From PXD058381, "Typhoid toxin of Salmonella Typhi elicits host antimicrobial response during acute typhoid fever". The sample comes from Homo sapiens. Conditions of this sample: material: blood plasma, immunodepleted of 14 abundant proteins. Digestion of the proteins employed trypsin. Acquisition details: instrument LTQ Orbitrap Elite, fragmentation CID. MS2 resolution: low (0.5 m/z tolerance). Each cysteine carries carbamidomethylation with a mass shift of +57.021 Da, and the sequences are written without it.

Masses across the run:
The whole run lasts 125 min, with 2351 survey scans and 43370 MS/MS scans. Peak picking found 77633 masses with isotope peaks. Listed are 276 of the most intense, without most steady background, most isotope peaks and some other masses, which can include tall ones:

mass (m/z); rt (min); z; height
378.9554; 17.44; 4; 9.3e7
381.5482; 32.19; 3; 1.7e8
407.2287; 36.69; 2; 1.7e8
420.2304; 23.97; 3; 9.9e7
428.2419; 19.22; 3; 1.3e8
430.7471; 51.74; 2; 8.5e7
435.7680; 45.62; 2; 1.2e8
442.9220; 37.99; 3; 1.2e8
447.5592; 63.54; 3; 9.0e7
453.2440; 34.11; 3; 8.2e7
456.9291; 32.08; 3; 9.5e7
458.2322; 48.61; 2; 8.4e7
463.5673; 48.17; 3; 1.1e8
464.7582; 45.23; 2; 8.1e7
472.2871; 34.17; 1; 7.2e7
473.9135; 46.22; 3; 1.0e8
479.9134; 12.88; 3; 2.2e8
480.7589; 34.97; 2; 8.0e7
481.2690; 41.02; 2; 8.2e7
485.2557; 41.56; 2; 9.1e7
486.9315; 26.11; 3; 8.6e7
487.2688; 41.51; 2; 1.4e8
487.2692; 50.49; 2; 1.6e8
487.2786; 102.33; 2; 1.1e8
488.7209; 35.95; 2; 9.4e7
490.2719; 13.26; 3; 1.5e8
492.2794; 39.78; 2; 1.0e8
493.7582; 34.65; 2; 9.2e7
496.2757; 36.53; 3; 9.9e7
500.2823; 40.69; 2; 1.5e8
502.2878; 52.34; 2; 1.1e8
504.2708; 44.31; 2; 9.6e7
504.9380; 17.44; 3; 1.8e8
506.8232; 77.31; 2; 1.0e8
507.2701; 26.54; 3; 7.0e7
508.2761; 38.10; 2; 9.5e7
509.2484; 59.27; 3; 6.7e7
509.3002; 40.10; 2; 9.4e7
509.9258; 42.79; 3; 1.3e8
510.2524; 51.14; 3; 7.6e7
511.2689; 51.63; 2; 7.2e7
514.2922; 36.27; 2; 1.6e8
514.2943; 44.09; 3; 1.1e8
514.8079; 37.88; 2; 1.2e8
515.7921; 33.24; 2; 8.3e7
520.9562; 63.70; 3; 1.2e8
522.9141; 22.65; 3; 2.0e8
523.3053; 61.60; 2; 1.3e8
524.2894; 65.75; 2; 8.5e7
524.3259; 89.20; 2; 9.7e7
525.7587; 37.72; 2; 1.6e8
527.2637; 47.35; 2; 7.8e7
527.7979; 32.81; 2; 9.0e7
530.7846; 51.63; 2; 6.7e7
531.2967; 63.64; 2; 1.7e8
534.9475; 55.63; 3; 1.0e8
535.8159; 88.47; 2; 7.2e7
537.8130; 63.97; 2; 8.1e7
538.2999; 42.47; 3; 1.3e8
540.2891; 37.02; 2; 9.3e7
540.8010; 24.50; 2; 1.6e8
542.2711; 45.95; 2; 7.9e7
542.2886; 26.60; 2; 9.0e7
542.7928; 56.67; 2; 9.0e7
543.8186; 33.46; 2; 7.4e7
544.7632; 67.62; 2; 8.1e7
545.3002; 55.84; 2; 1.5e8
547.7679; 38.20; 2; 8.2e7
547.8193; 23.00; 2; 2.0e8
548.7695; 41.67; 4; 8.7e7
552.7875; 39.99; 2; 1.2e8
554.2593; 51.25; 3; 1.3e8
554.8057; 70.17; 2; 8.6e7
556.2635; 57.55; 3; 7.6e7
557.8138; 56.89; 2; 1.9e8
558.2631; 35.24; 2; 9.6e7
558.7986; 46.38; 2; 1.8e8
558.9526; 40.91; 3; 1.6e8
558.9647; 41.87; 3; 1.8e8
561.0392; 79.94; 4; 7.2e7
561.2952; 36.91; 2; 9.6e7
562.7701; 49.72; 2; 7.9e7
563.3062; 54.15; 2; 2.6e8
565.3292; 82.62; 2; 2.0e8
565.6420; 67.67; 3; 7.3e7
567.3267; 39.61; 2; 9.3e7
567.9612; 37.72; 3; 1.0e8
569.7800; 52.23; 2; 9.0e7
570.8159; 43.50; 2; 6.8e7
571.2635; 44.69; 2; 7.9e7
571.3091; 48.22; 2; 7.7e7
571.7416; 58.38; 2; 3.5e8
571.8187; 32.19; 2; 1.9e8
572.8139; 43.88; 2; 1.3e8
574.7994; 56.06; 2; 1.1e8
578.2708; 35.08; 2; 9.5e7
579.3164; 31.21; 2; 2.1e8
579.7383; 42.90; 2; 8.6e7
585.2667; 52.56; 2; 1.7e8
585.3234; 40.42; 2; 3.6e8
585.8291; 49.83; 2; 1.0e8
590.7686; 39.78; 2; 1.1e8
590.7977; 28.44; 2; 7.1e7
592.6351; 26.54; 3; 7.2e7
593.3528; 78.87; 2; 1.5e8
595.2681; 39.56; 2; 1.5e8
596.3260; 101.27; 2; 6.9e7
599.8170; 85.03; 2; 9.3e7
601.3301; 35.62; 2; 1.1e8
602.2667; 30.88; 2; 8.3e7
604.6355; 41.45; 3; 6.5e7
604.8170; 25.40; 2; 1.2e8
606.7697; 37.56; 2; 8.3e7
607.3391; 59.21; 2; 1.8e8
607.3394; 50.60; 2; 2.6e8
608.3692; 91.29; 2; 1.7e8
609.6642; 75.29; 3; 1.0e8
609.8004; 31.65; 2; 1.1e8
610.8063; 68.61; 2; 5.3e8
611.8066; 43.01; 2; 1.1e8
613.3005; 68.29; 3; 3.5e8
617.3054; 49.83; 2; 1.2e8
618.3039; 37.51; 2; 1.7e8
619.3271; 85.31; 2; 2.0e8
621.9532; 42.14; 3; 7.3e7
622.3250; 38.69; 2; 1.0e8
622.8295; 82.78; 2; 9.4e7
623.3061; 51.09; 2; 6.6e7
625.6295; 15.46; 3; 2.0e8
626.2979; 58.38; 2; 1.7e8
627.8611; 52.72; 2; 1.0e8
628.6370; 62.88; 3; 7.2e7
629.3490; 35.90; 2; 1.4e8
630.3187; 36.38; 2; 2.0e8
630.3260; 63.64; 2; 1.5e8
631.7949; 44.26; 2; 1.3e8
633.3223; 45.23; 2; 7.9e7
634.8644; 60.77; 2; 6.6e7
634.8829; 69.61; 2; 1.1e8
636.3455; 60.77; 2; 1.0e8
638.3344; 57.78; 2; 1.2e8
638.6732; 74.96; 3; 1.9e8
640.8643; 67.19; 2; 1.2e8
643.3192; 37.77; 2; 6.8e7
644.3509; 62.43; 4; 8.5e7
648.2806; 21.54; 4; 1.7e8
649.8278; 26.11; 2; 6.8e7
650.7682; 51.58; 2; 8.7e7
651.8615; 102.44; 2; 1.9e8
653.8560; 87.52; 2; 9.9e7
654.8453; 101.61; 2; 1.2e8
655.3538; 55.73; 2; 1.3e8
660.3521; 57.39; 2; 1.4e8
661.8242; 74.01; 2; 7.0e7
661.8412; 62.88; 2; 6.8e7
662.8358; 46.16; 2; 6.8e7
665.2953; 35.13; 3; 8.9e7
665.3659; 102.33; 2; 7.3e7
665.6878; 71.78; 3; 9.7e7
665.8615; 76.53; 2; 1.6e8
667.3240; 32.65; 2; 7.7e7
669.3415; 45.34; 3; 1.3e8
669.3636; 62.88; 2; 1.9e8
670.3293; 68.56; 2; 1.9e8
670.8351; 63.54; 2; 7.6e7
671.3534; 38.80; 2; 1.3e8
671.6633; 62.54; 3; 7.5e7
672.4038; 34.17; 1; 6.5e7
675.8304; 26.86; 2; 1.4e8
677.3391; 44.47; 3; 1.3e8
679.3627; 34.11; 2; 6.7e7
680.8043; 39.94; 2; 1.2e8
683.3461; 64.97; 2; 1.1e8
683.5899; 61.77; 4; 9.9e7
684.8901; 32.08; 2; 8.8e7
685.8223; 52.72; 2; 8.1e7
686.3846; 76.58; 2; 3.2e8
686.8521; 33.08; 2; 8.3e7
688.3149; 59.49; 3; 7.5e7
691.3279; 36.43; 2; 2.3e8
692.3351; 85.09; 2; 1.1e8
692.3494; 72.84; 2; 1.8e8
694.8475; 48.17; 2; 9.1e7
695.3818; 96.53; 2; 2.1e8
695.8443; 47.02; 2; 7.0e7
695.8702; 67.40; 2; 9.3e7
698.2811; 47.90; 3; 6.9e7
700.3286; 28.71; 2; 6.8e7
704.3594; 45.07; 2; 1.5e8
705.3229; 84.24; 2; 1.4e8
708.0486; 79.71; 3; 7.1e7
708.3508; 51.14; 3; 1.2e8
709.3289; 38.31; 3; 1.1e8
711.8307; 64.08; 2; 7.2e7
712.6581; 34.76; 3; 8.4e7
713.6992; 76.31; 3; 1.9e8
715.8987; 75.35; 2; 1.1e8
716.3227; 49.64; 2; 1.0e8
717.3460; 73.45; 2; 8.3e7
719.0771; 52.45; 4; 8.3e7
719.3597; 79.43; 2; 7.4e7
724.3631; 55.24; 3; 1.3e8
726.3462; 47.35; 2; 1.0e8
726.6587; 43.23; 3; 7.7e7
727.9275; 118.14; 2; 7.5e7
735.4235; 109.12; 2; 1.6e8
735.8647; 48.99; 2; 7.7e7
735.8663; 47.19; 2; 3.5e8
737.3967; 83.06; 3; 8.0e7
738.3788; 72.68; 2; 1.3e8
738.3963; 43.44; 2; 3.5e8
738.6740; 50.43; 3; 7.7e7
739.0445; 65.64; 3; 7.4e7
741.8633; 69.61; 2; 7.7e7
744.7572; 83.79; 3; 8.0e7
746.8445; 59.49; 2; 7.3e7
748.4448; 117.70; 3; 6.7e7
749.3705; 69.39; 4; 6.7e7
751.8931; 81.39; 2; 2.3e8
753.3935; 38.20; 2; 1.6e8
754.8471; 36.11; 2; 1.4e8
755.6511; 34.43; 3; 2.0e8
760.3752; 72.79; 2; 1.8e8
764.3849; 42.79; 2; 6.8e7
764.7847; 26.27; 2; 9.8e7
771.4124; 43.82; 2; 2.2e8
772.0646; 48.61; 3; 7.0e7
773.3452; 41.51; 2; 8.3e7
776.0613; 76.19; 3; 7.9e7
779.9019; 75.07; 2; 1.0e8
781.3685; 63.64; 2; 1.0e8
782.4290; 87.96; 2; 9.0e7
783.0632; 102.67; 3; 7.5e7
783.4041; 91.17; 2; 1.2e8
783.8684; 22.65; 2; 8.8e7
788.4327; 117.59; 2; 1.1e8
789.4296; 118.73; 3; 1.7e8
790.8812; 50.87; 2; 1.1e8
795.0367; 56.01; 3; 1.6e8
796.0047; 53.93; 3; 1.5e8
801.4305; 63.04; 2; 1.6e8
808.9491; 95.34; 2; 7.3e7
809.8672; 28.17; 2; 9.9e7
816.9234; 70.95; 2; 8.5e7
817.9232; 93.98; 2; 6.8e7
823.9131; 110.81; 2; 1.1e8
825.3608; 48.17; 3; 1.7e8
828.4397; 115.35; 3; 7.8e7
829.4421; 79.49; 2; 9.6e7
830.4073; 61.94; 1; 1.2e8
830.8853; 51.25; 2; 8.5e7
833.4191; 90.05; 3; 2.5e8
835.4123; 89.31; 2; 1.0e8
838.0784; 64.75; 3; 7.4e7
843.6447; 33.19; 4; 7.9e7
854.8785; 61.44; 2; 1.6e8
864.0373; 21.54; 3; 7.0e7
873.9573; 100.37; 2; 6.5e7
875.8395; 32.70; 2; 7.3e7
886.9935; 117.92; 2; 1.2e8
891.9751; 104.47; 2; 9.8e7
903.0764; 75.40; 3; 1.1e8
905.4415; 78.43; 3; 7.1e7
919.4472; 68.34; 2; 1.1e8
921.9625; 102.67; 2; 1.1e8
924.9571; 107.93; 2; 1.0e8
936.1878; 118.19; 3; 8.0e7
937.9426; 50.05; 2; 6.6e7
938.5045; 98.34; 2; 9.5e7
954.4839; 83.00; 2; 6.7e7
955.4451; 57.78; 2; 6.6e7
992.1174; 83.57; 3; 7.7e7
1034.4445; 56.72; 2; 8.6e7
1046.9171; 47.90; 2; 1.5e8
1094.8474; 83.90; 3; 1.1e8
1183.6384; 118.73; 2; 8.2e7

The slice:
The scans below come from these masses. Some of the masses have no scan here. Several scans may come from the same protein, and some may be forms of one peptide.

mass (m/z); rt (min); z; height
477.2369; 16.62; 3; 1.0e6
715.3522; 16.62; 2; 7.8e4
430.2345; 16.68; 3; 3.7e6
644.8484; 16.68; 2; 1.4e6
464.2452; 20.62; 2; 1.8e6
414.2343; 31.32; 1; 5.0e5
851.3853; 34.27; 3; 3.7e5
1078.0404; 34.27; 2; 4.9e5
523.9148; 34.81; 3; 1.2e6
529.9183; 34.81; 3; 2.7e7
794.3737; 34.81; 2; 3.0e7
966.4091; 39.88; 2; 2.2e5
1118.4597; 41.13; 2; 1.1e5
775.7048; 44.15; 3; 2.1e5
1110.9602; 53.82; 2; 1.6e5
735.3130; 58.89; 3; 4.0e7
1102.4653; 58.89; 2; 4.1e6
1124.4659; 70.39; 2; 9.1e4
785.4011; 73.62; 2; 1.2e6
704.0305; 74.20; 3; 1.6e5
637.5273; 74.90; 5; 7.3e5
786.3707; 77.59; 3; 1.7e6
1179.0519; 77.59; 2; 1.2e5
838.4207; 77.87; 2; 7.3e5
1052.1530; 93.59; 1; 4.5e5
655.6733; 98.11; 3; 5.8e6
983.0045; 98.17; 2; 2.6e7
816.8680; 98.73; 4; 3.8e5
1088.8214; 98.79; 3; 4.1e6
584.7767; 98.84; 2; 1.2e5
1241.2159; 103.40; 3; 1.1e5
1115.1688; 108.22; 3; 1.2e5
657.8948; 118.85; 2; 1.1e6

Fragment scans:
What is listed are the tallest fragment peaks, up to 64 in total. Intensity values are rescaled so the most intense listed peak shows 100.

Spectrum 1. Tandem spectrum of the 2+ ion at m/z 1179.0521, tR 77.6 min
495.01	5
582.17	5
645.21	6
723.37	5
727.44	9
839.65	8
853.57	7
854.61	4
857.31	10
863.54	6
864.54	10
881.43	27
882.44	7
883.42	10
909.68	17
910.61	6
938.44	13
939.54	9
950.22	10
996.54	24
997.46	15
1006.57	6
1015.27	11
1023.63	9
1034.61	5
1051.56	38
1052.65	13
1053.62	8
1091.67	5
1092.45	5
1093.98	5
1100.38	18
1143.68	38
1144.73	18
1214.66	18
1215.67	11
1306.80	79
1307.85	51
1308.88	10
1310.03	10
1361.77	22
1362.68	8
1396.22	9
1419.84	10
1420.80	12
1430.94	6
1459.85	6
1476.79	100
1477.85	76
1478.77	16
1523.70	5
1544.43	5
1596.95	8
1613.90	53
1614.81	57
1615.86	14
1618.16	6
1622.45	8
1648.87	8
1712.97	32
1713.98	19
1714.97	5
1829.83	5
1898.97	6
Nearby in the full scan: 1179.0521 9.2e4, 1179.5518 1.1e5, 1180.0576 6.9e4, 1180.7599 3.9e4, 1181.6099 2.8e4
Rank 1: SAGNEADVHGIYFSGNTYLWR (0.99)
Source protein: Ceruloplasmin (CP, P00450)
Peak assignments:
y12 1476.79
y10 1306.80
y12 13C 1477.85
y13 13C 1614.81
y13 1613.90
y10 13C 1307.85
b11 1051.56
y9 1143.68
y14 1712.97
b9 881.43
y8 996.54
b13 1361.77
y14 13C 1713.98
y19++ 1100.38
b12 1214.66
y9 13C 1144.73
y7 909.68
y8 13C 997.46
b10 938.44
b11 13C 1052.65
a14 1420.80
b12 13C 1215.67
b9-NH3 864.54
y14++ 857.31
y16++ 950.22
y11 1419.84
b8-NH3 727.44
a11 1023.63
b10 13C 939.54
b13 13C 1362.68
y13-NH3 1596.95
b9 13C 882.44
a9 853.57
y16 1898.97
b9-H2O 863.54
y12-NH3 1459.85
y7 13C 910.61
b11-NH3 1034.61

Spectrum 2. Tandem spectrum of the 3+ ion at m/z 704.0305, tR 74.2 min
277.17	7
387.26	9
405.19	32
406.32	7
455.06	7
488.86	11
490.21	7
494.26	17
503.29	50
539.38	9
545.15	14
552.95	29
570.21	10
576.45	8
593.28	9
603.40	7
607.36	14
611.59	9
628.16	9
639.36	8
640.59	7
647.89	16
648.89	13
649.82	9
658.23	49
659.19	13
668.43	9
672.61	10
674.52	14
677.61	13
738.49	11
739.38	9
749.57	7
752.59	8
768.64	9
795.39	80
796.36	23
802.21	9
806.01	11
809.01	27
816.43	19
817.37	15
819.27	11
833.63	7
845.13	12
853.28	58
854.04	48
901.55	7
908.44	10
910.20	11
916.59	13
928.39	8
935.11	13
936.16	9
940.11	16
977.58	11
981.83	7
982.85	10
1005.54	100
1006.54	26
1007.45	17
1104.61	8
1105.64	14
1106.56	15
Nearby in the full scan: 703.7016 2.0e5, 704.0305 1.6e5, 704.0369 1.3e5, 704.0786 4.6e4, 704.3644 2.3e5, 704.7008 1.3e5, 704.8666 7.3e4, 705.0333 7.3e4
Rank 1: KIYPTVN(deam)CQPLGMISLM(ox)K (0.55) or KIYPTVNCQ(deam)PLGMISLM(ox)K (0.45)
The site of the modification is ambiguous.
Source protein: Kininogen-1 (KNG1, P01042)
Peak assignments under the best match:
y9 1005.54
y7 795.39
y15++ 853.28
y9++ 503.29
b11++ 658.23
b3 405.19
b14++ 809.01
y9 13C 1006.54
y7 13C 796.36
y4 494.26
y5 607.36
b9 1105.64
y16++ 935.11
y6 738.49
b8 977.58
y8 908.44
b3-H2O 387.26
b13++ 752.59
b3 13C 406.32
y2-NH3 277.17
b5 603.40

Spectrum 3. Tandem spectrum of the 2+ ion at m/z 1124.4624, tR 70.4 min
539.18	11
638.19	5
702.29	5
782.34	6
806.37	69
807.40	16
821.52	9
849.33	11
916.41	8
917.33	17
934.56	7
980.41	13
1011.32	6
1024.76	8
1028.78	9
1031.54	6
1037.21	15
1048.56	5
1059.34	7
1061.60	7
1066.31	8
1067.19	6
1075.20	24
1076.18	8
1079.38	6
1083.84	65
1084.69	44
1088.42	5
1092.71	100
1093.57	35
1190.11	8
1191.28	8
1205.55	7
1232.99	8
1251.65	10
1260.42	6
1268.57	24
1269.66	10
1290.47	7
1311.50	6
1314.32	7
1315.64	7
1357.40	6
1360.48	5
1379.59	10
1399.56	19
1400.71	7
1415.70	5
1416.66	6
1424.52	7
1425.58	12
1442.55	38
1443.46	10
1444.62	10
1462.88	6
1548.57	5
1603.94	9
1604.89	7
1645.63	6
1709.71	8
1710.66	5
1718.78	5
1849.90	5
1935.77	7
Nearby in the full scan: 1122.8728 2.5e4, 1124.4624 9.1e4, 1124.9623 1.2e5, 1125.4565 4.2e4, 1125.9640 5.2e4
Rank 1: (fo)-M(ox)HSMNGFMYGNQPGLTMCK (0.80) or (fo)-MHSM(ox)NGFMYGNQPGLTMCK (0.05)
The site of the modification is ambiguous.
Source protein: Ceruloplasmin (CP, P00450)
Peak assignments under the best match:
y7 806.37
b12 1442.55
y11 1268.57
y12 1399.56
y8-NH3 917.33
y7 13C 807.40
y18++ 1037.21
b8 980.41
b12-NH3 1425.58
b7 849.33
y4 539.18
y11-NH3 1251.65
y11 13C 1269.66
b12 13C 1443.46
b15 1709.71
y8-H2O 916.41
b12-H2O 1424.52
y8 934.56
y17 1935.77
y12 13C 1400.71
y9-NH3 1031.54
y9 1048.56
b6 702.29
y10-NH3 1088.42
b15 13C 1710.66

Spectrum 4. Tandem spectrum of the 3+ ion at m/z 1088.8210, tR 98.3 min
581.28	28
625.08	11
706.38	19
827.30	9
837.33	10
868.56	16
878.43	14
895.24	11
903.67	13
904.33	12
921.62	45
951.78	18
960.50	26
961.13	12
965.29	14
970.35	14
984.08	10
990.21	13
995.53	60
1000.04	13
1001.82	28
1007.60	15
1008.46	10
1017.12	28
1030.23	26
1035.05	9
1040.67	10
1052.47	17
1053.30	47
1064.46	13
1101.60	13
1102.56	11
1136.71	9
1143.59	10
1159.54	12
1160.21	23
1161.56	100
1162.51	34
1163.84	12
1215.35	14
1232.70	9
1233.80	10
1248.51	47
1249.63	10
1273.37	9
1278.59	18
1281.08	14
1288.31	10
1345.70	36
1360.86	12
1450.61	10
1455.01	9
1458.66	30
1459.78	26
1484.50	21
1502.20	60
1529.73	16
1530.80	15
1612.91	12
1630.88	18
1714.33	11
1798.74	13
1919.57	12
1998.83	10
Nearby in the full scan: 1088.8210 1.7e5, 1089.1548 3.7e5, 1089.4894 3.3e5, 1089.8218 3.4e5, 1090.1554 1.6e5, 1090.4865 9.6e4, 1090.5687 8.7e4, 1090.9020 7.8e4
Rank 1: VYPGEQYTYMLLATEEQSPGEGDGNCVTR (0.99)
Source protein: Ceruloplasmin (CP, P00450)
Peak assignments:
y11 1161.56
y12 1248.51
b11 1345.70
y11 13C 1162.51
b12 1458.66
y11++ 581.28
y19++ 1017.12
y18++ 960.50
b12 13C 1459.78
y6 706.38
b14 1630.88
b18++ 1052.47
y16++ 868.56
b13 1529.73
b13 13C 1530.80
y9 1007.60
y8 878.43
b17-H2O++ 1000.04
y10 1064.46
y17++ 904.33
y12++ 625.08
y11-H2O 1143.59
y12 13C 1249.63
y9 13C 1008.46
b7 837.33
b10 1232.70

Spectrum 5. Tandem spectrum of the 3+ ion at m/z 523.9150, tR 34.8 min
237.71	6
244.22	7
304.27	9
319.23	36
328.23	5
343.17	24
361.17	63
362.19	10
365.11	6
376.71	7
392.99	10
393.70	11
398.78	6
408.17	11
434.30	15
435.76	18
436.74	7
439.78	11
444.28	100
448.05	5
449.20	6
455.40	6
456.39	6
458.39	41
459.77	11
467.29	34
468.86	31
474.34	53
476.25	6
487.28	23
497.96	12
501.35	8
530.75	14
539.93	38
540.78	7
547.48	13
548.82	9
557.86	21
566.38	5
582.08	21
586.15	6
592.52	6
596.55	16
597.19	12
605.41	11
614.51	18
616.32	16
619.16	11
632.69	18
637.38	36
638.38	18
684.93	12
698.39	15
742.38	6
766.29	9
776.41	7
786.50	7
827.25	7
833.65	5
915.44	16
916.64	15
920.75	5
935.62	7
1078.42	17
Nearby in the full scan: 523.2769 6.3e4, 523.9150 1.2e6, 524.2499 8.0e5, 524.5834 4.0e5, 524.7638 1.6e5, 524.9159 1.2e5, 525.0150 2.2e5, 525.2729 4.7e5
Rank 1: RQSEDST(-h2o)FYLGER (0.50) or RQSEDS(-h2o)TFYLGER (0.30) or RQSED(-h2o)STFYLGER (0.05)
The site of the modification is ambiguous.
Source protein: Ceruloplasmin (CP, P00450)
Peak assignments under the best match:
y3 361.17
y4 474.34
b8-H2O++ 458.39
b9-H2O++ 539.93
y5++ 319.23
y5 637.38
b8++ 467.29
y8-H2O++ 468.86
y3-H2O or b6-H2O++ 343.17
y5 13C 638.38
b10-H2O++ 596.55
b5 616.32
b8-H2O 915.44
b12++ or y12-H2O++ 698.39
y7++ 434.30
b10++ 605.41
b7++ 393.70
y3 13C 362.19
y6++ 392.99
y2 304.27
b9++ 548.82
b4 501.35
b7 786.50
y4++ 237.71

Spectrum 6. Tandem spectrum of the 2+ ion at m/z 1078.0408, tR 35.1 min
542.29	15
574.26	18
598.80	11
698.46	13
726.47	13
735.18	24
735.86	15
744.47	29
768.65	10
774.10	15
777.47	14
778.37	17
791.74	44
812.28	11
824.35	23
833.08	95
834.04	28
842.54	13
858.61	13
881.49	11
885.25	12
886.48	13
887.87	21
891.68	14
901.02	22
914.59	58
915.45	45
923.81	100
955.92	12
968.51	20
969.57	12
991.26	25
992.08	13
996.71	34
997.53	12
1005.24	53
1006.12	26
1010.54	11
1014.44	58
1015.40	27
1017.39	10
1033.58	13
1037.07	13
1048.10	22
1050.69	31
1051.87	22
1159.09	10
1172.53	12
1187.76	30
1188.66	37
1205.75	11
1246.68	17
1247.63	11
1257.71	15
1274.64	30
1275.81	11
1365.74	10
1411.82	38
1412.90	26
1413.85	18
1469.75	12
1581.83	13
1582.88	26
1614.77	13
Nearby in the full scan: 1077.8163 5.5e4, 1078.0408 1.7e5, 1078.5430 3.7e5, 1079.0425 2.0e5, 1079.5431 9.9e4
Rank 1: NLASRPYTFHSHGITYYK (0.99)
Source protein: Ceruloplasmin (CP, P00450)
Peak assignments:
b16++ 923.81
b17++ 1005.24
b14++ 791.74
b12 1411.82
b9 1050.69
b11 1274.64
b10 1187.76
y6 744.47
b12 13C 1412.90
b9 13C 1051.87
y8 968.51
y4 574.26
b5 542.29
b11-NH3 1257.71
b14 1581.83
b9-NH3 1033.58
b8-NH3 886.48
y6-H2O 726.47
y8 13C 969.57
y7 881.49
b11 13C 1275.81

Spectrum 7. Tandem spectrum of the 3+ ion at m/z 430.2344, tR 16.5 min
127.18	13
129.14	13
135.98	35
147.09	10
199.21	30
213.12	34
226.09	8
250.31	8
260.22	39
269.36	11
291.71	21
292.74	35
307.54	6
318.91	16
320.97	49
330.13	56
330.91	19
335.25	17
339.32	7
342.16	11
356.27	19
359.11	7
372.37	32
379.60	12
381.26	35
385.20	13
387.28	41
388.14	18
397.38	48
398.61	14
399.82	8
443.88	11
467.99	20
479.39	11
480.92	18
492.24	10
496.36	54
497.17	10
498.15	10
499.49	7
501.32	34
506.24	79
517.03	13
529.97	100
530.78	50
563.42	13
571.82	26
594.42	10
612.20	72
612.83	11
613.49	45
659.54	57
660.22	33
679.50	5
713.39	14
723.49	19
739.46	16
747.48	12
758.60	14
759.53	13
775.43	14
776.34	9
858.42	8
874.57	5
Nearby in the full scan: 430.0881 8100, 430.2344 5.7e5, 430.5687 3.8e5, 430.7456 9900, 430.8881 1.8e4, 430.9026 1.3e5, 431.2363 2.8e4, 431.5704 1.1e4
Rank 1: ETGDKVYVHLK (0.99)
Source protein: Ceruloplasmin (CP, P00450)
Peak assignments:
y9++ 529.97
y5 659.54
y5++ 330.13
y4 496.36
y3 or b7++ 397.38
y10+++ 387.28
y2 260.22
imm Y 135.98
y8++ 501.32
b2-H2O 213.12
y3++ 199.21
b7-H2O 775.43
y6 758.60
b4-H2O 385.20
y1-H2O 129.14
y7++ 443.88
y4-NH3 479.39
y4 13C 497.17
y1 147.09
b8-H2O 874.57

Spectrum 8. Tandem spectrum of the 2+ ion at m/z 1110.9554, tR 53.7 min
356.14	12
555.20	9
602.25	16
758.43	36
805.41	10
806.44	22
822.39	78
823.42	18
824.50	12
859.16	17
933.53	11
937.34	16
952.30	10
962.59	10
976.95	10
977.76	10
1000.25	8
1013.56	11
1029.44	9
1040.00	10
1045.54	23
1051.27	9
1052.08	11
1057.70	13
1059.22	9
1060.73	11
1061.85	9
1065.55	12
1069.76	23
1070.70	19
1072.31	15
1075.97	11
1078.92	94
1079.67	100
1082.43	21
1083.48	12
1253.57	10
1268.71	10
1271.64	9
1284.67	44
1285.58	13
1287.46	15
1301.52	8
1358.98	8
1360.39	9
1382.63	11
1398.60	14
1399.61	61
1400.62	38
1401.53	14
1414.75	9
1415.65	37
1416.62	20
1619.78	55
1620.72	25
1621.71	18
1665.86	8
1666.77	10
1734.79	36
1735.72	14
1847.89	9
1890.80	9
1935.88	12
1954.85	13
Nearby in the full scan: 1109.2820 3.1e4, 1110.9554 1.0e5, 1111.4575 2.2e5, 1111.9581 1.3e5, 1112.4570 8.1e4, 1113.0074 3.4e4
Rank 1: MHSMN(deam)GFMYGNQPGLTM(ox)CK (0.95)
Source protein: Ceruloplasmin (CP, P00450)
Peak assignments:
y7 822.39
b12 1399.61
y14 1619.78
y11 1284.67
b12 13C 1400.62
y12 1415.65
y15 1734.79
y14 13C 1620.72
y18++ 1045.54
b7 806.44
b9-H2O 1082.43
y12 13C 1416.62
y7 13C 823.42
b5 602.25
b8 937.34
y15 13C 1735.72
y12-NH3 1398.60
y11 13C 1285.58
y17-NH3 1935.88
b3 356.14
b12-NH3 1382.63
y16++ or y8-NH3 933.53
y7-NH3 805.41
b15 1666.77
b11-H2O 1253.57
y17++ 976.95
b11 1271.64
y4 555.20
y16-H2O 1847.89

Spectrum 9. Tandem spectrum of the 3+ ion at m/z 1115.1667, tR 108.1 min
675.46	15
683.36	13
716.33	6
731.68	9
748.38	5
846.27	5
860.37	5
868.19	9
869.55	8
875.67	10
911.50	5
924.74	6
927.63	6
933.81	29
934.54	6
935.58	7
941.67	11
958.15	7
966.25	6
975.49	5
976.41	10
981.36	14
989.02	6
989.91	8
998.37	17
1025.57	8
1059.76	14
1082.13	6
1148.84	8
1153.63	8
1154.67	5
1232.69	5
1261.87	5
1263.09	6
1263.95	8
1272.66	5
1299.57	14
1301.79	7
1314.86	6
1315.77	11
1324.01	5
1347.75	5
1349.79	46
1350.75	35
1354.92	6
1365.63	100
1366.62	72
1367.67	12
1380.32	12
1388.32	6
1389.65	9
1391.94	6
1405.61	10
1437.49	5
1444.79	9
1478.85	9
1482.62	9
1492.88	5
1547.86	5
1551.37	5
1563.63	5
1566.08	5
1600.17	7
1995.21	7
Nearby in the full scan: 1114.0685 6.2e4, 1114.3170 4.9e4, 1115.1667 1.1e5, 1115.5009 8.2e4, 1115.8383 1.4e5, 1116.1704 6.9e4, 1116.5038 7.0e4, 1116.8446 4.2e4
Rank 1: KDDIMLDEGMLQSLM(ox)ELPDQYNYGM(ox)YAK (0.65) or KDDIMLDEGM(ox)LQSLMELPDQYNYGM(ox)YAK (0.20) or KDDIM(ox)LDEGMLQSLMELPDQYNYGM(ox)YAK (0.15)
The site of the modification is ambiguous.
Source protein: Complement component C8 alpha chain (C8A, P07357)
Peak assignments under the best match:
y11 1365.63
y11 13C 1366.62
b16++ 933.81
y11++ 683.36
b23++ 1380.32
y12 1478.85
b25++ 1482.62
b12 1389.65
y9 1153.63
y8 1025.57
b6 716.33
y15++ 934.54
y22++ 1314.86
b21-H2O++ 1232.69
y11-H2O 1347.75
y6 748.38
y9 13C 1154.67

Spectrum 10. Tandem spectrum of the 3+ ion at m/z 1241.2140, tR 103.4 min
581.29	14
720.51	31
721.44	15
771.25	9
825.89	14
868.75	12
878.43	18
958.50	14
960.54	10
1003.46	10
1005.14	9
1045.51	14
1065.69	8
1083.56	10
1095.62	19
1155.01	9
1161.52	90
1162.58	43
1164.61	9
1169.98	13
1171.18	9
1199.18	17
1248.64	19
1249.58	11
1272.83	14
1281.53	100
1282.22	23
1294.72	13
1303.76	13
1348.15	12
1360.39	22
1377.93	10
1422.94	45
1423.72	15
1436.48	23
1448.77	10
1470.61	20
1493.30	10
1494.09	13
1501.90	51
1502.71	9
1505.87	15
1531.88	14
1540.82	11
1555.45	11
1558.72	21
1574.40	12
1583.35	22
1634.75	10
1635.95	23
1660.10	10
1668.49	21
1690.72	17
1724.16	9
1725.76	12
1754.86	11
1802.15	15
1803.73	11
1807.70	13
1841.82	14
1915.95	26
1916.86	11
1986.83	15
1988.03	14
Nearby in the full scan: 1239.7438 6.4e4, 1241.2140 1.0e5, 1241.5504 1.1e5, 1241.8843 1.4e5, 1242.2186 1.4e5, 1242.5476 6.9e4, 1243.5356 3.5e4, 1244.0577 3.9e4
Rank 1: (fo)-ADDKVYPGEQYTYMLLATEEQSPGEGDGNCVTR (0.30) or ADDK(fo)VYPGEQYTYMLLATEEQSPGEGDGNCVTR (0.05) or something else (0.65)
The site of the modification is ambiguous.
Source protein: Ceruloplasmin (CP, P00450), if the peptide is right
Peak assignments under the best match:
b22++ 1281.53
y11 1161.52
y27++ 1501.90
b25++ 1422.94
y11 13C 1162.58
b6 720.51
b16 1915.95
y28++ 1583.35
y24++ 1360.39
b13 1558.72
y12 1248.64
y8 878.43
b6 13C 721.44
b17 1986.83
y11++ 581.29
b16++ 958.50
b17 13C 1988.03
b11 1294.72
y31+++ 1169.98
y16++ 868.75
y28-H2O++ 1574.40
b16 13C 1916.86
y12 13C 1249.58
b9 1003.46
y15 1634.75
y18++ 960.54
b31++ 1724.16

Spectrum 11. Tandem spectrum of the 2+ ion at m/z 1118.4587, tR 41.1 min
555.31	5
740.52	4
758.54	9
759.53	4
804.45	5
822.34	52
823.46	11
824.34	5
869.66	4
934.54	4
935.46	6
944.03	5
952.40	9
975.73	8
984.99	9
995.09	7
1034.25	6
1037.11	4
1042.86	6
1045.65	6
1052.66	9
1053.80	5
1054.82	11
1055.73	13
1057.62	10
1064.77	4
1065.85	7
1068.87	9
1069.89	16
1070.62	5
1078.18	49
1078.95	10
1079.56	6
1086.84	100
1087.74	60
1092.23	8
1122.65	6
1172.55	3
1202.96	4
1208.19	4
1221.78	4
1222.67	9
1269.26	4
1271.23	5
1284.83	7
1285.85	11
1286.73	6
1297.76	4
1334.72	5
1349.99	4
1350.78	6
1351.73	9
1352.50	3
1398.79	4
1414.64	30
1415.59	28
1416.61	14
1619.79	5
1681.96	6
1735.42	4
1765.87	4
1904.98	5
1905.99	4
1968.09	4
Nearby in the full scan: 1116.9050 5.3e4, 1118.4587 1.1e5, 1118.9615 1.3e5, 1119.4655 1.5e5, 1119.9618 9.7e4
Compared with scan 8, the neutral mass is about 15.01 Da heavier. The peaks in common include scan 8's y4, y7 and y14. Moved by the same mass: scan 8's b8 to 952.40, b12 to 1414.64.
Rank 1: MHSM(ox)NGFMYGNQPGLTM(ox)CK (0.70) or M(ox)HSMNGFMYGNQPGLTM(ox)CK (0.30)
The site of the modification is ambiguous.
Source protein: Ceruloplasmin (CP, P00450)
Peak assignments under the best match:
y7 822.34
b12 1414.64
y7 13C 823.46
b8 952.40
b8-NH3 935.46
y14 1619.79
y4 555.31
b8-H2O 934.54
b16-NH3 1765.87
b10 1172.55

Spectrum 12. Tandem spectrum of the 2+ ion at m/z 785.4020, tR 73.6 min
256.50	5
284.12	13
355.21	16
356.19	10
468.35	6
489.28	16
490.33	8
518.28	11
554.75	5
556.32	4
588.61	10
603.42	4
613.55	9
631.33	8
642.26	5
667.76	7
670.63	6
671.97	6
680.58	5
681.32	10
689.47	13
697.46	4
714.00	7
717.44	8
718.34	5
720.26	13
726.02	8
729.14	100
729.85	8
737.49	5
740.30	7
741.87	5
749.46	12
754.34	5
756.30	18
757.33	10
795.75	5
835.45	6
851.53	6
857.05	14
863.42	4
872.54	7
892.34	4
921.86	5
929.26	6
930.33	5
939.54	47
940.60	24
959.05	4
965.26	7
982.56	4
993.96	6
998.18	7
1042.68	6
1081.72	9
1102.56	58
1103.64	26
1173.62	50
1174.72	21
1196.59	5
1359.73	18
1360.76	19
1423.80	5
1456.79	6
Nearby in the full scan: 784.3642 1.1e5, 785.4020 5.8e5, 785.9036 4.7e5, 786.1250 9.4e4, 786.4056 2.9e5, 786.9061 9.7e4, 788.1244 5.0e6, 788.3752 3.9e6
Rank 1: IPWAYYSTVDQVK (0.98)
Source protein: Ceruloplasmin (CP, P00450)
Peak assignments:
y12++ 729.14
y9 1102.56
y10 1173.62
y8 939.54
y9 13C 1103.64
y8 13C 940.60
y10 13C 1174.72
y11 13C 1360.76
y11 1359.73
y4 489.28
y6 689.47
b9 1081.72
b5 631.33
y12 1456.79
b4 468.35
y11++ 680.58
b12 1423.80
b10 1196.59
b7-H2O 863.42
a5 603.42
b8 982.56

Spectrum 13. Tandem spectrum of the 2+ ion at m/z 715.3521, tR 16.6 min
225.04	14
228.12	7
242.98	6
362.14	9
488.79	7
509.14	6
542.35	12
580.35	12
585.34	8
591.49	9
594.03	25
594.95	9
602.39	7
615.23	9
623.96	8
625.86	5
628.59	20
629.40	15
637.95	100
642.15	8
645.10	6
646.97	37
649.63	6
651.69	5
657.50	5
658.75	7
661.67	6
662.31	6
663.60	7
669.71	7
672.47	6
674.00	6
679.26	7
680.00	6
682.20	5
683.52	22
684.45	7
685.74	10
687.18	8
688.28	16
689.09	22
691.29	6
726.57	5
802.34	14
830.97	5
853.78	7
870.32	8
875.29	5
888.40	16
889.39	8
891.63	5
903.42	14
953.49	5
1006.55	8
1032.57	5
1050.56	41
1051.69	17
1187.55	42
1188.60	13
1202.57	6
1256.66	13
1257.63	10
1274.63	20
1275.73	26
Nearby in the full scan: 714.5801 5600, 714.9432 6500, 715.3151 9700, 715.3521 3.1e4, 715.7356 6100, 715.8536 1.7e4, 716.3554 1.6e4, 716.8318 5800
Against scan 6, this peptide measures about 725.38 Da lighter. Recurring here: scan 6's b5, b9, b10 and b11. Shifted by that mass: scan 6's y8 to 242.98 (y2 here).
Rank 1: NLASRPYTFHSH (0.99)
Source protein: Ceruloplasmin (CP, P00450)
Peak assignments:
b11++ 637.95
b10 1187.55
b9 1050.56
b11 1274.63
b9 13C 1051.69
y7 888.40
b8 903.42
y2-H2O 225.04
b7 802.34
b10 13C 1188.60
b11-H2O 1256.66
b5 542.35
y3-H2O 362.14
y7 13C 889.39
y7-H2O 870.32
b2 228.12
y10 1202.57
y4-H2O 509.14
y2 242.98
b9-H2O 1032.57

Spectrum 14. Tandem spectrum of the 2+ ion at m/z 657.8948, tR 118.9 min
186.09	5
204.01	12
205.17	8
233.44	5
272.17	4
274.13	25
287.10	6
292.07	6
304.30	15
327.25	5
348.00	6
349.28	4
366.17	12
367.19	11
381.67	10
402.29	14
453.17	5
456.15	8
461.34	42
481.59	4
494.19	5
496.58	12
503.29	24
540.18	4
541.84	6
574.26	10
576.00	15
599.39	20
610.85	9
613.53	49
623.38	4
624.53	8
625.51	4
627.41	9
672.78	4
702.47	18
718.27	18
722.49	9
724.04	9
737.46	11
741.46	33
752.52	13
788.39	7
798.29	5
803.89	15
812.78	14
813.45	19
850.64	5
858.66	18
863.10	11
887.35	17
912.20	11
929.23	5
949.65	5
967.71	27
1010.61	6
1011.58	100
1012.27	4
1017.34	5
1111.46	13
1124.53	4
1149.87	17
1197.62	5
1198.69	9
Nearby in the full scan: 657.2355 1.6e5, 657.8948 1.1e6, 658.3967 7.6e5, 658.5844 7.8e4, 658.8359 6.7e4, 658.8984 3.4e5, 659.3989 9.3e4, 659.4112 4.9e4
Rank 1: (fo)-GYVIIKPLVWV (0.90)
Source protein: Serum amyloid P-component (APCS, P02743)
Peak assignments:
b9 1011.58
y5 613.53
b4 461.34
y6 741.46
y8 967.71
b10++ 599.39
b6 702.47
y2 304.30
b5 574.26
y8-H2O 949.65
b10 1197.62

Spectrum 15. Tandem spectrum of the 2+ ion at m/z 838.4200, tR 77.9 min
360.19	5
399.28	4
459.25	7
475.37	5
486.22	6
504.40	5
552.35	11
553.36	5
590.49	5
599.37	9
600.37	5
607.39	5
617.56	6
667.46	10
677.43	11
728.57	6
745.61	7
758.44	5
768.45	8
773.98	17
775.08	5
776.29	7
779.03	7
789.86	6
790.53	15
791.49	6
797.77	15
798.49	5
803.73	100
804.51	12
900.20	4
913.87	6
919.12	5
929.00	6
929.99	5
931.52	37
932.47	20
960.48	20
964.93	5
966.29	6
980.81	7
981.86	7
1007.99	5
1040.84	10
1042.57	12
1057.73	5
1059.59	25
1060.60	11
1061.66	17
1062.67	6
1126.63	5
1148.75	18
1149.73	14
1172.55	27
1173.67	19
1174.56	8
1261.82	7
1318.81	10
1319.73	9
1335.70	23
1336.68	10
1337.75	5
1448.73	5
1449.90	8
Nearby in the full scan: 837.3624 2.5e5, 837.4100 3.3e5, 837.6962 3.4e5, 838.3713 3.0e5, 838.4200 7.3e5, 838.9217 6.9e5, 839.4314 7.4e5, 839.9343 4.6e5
Rank 1: (fo)-KALYLQYTDETFR (0.75) or K(fo)ALYLQYTDETFR (0.10) or something else (0.15)
The site of the modification is ambiguous.
Source protein: Ceruloplasmin (CP, P00450)
Peak assignments under the best match:
y7 931.52
y9 1172.55
y8 1059.59
y10 1335.70
y7 13C 932.47
y9 13C 1173.67
y8-NH3 1042.57
y4 552.35
y8 13C 1060.60
y5 667.46
b5-H2O 599.37
y6 768.45
b6 745.61
b6-NH3 728.57
b5 617.56
b4 504.40
y11 1448.73
y4 13C 553.36

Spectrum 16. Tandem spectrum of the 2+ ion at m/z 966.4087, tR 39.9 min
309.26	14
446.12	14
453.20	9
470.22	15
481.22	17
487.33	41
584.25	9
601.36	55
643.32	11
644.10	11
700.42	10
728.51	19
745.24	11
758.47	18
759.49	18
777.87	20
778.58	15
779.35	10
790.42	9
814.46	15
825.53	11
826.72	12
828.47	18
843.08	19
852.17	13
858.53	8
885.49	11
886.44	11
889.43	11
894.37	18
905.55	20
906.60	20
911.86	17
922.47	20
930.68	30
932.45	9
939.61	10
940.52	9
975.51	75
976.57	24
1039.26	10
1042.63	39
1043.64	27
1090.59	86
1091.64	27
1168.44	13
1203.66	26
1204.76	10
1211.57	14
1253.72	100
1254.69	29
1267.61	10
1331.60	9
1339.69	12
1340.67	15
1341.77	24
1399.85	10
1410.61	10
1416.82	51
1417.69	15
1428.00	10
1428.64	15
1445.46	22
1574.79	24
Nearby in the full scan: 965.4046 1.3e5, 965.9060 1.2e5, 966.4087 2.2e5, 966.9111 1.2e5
Rank 1: NNEGTYYS(fo)PNYNPQSR (0.90)
Source protein: Ceruloplasmin (CP, P00450)
Peak assignments:
y10 1253.72
y9 1090.59
y8 975.51
y5 601.36
y11 1416.82
y4 487.33
y10 13C 1254.69
y9 13C 1091.64
y8 13C 976.57
y13 1574.79
y12++ 759.49
a7 814.46
b12-NH3 1428.64
y11 13C 1417.69
b10 1168.44
b11 1331.60

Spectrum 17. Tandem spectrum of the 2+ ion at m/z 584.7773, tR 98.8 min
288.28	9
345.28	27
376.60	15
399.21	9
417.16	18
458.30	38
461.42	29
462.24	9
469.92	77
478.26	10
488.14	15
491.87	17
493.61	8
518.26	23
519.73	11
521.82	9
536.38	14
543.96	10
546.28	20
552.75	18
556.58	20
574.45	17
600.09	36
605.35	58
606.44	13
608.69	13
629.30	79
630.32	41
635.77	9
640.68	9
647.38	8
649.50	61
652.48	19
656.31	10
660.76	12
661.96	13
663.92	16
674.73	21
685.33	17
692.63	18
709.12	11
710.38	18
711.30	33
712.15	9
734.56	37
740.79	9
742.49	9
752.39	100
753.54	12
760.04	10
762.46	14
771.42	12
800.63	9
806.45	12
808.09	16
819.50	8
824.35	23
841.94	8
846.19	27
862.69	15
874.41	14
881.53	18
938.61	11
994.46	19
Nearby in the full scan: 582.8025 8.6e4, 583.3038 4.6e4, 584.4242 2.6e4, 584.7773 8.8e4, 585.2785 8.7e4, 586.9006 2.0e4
Rank 1: DDWFM(ox)LGLR (0.99)
Source protein: Sex hormone-binding globulin (SHBG, P04278)
Peak assignments:
y6 752.39
y7++ 469.92
y5 605.35
y4 458.30
b5 711.30
y3 345.28
b6 824.35
b4-H2O 546.28
b8 994.46
b3 417.16
y5 13C 606.44
y6 13C 753.54
y7 938.61
y2 288.28
b3-H2O 399.21
b5 13C 712.15

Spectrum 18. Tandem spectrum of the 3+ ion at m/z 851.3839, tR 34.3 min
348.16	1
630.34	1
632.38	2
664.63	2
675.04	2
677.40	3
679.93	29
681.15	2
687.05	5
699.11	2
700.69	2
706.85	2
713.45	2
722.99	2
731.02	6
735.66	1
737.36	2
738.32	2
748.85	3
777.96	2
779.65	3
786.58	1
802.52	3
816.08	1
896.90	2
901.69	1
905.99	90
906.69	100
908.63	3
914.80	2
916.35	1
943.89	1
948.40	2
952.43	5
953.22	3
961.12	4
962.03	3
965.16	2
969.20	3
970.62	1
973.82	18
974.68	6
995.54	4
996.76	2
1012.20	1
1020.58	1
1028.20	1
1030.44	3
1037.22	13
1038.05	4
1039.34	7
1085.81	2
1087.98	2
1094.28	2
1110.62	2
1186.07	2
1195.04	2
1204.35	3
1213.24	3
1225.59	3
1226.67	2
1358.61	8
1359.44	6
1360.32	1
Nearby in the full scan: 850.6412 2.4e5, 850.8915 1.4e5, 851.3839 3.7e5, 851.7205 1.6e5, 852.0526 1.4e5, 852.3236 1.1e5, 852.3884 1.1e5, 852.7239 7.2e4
Rank 1: (fo)-TYSDHPEKVNKDDEEFIESNK (0.35) or something else (0.65)
Source protein: Ceruloplasmin (CP, P00450), if the peptide is right
Peak assignments:
b16-NH3++ 973.82
y16++ 961.12
y8 995.54
b13++ 779.65
b15++ 908.63
y11++ 677.40
y10 1225.59
b5 632.38
y6 737.36
y10 13C 1226.67

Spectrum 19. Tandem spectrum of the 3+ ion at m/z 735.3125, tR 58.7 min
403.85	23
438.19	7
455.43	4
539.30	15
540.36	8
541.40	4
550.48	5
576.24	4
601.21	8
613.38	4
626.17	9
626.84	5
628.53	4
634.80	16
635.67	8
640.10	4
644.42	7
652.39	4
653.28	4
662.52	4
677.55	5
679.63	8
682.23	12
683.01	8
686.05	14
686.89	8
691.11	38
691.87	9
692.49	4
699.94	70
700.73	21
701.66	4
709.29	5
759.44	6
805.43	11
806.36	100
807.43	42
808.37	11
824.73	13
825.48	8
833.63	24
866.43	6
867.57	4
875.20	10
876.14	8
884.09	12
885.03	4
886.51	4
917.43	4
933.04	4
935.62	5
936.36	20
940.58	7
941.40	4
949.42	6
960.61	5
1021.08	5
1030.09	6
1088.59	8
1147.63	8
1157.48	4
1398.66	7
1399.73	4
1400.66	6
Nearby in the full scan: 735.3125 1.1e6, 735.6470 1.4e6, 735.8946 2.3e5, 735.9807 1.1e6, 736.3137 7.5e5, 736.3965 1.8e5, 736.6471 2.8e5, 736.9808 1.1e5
Rank 1: MHSMNGFMYGNQPGLTMCK (0.99)
Source protein: Ceruloplasmin (CP, P00450)
Peak assignments:
y7 806.36
b12++ 699.94
y7 13C 807.43
b15++ 833.63
b8 936.36
y11++ 634.80
y4 539.30
b15-H2O++ or b15-NH3++ 824.73
b16++ 884.09
b7 805.43
b16-H2O++ 875.20
b5 601.21
y3 438.19
b12 1398.66
b17++ 949.42
y6 709.29
b9++ 550.48
y8-NH3 917.43
y5 652.39

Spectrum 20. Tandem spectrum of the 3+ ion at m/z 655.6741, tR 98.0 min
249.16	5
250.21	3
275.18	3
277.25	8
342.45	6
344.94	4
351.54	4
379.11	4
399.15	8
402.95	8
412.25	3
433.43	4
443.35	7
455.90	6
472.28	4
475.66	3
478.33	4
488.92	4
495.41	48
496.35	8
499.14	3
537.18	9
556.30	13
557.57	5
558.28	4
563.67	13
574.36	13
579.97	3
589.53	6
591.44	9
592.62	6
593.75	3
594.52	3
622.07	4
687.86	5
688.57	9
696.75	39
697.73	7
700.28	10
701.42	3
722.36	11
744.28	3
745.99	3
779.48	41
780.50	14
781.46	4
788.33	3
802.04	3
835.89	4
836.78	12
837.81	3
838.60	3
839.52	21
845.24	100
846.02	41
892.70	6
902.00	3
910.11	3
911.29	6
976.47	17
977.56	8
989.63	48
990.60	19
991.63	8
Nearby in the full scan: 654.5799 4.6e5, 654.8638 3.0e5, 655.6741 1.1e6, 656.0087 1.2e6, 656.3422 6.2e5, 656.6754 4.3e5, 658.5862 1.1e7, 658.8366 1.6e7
Rank 1: IYPTVNCQPLGMISLMK (0.99)
Source protein: Kininogen-1 (KNG1, P01042)
Peak assignments:
y15++ 845.24
y9 989.63
y9++ 495.41
y7 779.48
y12++ 696.75
y9 13C 990.60
b8 976.47
y7 13C 780.50
b5-H2O 556.30
b5 574.36
y6 722.36
y5 591.44
b9++ 537.18
b8 13C 977.56
b2 277.25
y8 892.70
b8++ 488.92
y4 478.33
b16++ 910.11
y13++ 745.99

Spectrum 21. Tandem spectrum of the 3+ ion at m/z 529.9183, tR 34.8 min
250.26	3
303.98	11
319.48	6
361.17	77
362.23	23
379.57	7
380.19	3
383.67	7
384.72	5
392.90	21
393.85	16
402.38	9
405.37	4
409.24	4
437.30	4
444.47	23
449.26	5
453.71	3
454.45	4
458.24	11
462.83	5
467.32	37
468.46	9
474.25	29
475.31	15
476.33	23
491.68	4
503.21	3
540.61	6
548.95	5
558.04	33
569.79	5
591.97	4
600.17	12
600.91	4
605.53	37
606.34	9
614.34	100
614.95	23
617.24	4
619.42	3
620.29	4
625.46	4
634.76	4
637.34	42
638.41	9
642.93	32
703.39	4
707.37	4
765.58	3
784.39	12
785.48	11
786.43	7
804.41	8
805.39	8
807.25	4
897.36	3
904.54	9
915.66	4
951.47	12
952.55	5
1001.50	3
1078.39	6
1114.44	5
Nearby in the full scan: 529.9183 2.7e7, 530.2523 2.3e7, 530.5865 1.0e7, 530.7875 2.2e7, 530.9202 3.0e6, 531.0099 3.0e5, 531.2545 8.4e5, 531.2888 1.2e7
Rank 1: RQSEDSTFYLGER (0.99)
Source protein: Ceruloplasmin (CP, P00450)
Peak assignments:
b10++ 614.34
y3 361.17
y5 637.34
b8-H2O++ 467.32
b10-H2O++ 605.53
b9++ 558.04
b11++ 642.93
y4 474.25
b8++ 476.33
y3 13C 362.23
y6++ 392.90
b8 951.47
y6 784.39
y5 13C 638.41
b7 804.41
b8 13C 952.55
b9 1114.44
b6 703.39
y5-NH3 620.29

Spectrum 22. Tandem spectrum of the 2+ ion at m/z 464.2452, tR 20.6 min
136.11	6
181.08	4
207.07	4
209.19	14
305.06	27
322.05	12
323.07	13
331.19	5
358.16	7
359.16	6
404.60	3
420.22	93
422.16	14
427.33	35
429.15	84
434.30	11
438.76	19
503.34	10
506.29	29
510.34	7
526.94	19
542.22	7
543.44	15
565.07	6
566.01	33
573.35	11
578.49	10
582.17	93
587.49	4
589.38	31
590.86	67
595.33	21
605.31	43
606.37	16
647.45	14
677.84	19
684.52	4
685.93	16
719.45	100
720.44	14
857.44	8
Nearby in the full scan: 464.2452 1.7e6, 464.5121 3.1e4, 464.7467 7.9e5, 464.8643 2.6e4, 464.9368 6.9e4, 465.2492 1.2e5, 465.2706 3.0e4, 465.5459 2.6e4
Rank 1: AHNVVTMR (0.98)
Source protein: Inter-alpha-trypsin inhibitor heavy chain H3 (ITIH3, Q06033)
Peak assignments:
y6 719.45
y7++ 429.15
y5 605.31
y4 506.29
b3-H2O 305.06
y5 13C 606.37
b2 209.19
b4 422.16
y6 13C 720.44
b3 323.07
b5-H2O 503.34
y5-H2O 587.49
a2 181.08

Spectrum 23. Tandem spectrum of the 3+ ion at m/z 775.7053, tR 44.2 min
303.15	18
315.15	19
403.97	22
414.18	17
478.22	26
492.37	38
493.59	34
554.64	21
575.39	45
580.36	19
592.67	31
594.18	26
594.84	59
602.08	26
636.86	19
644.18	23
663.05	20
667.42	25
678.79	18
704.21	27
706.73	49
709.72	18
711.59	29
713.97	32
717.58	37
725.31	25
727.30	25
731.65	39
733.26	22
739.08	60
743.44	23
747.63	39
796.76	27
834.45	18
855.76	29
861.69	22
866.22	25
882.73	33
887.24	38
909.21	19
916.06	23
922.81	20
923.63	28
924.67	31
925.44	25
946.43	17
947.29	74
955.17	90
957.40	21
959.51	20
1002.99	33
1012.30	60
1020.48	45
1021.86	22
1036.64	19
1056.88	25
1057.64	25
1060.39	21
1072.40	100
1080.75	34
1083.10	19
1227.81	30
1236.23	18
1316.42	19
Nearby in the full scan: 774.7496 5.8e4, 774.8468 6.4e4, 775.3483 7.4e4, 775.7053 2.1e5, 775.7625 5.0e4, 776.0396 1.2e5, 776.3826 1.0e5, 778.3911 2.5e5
Rank 1: no reliable match

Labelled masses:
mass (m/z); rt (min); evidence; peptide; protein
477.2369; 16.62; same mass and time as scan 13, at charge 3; NLASRPYTFHSH; CP
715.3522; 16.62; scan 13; NLASRPYTFHSH; CP
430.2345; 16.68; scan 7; ETGDKVYVHLK; CP
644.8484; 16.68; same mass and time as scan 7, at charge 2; ETGDKVYVHLK; CP
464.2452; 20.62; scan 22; AHNVVTMR; ITIH3
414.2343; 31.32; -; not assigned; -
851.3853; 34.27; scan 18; (fo)-TYSDHPEKVNKDDEEFIESNK (only a guess); CP, if the peptide is right
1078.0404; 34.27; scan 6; NLASRPYTFHSHGITYYK; CP
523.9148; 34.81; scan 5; RQSEDST(-h2o)FYLGER (site uncertain); CP
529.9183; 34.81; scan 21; RQSEDSTFYLGER; CP
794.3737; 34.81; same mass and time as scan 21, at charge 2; RQSEDSTFYLGER; CP
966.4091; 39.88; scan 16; NNEGTYYS(fo)PNYNPQSR; CP
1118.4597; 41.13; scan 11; MHSM(ox)NGFMYGNQPGLTM(ox)CK (site uncertain); CP
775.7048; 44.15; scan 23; not assigned; -
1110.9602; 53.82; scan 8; MHSMN(deam)GFMYGNQPGLTM(ox)CK; CP
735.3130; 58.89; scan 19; MHSMNGFMYGNQPGLTMCK; CP
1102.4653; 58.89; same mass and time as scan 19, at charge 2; MHSMNGFMYGNQPGLTMCK; CP
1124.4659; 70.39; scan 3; (fo)-M(ox)HSMNGFMYGNQPGLTMCK (site uncertain); CP
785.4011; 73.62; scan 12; IPWAYYSTVDQVK; CP
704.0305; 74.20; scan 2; KIYPTVN(deam)CQPLGMISLM(ox)K (site uncertain); KNG1
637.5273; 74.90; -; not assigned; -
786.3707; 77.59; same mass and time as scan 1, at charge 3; SAGNEADVHGIYFSGNTYLWR; CP
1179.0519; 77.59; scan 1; SAGNEADVHGIYFSGNTYLWR; CP
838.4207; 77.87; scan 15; (fo)-KALYLQYTDETFR (site uncertain); CP
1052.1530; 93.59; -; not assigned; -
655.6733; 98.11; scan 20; IYPTVNCQPLGMISLMK; KNG1
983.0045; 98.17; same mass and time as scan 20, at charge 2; IYPTVNCQPLGMISLMK; KNG1
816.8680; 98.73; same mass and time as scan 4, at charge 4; VYPGEQYTYMLLATEEQSPGEGDGNCVTR; CP
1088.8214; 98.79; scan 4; VYPGEQYTYMLLATEEQSPGEGDGNCVTR; CP
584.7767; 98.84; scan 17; DDWFM(ox)LGLR; SHBG
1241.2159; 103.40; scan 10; (fo)-ADDKVYPGEQYTYMLLATEEQSPGEGDGNCVTR (only a guess); CP, if the peptide is right
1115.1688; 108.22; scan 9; KDDIMLDEGMLQSLM(ox)ELPDQYNYGM(ox)YAK (site uncertain); C8A
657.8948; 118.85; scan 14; (fo)-GYVIIKPLVWV; APCS

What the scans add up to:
- Scans 1, 3, 4, 5, 6, 7, 8, 11, 12, 13, 15, 16, 19 and 21: 10 peptides of Ceruloplasmin (CP, P00450). These scans cover residues 69-81, 100-128, 149-177, 485-500, 620-638, 648-668, 720-732 and 875-887 of its 1065 residues. Scans 10 and 18 may belong here too.
- Scans 2 and 20: 2 peptides of Kininogen-1 (KNG1, P01042). These scans cover residues 363-380 of its 644 residues.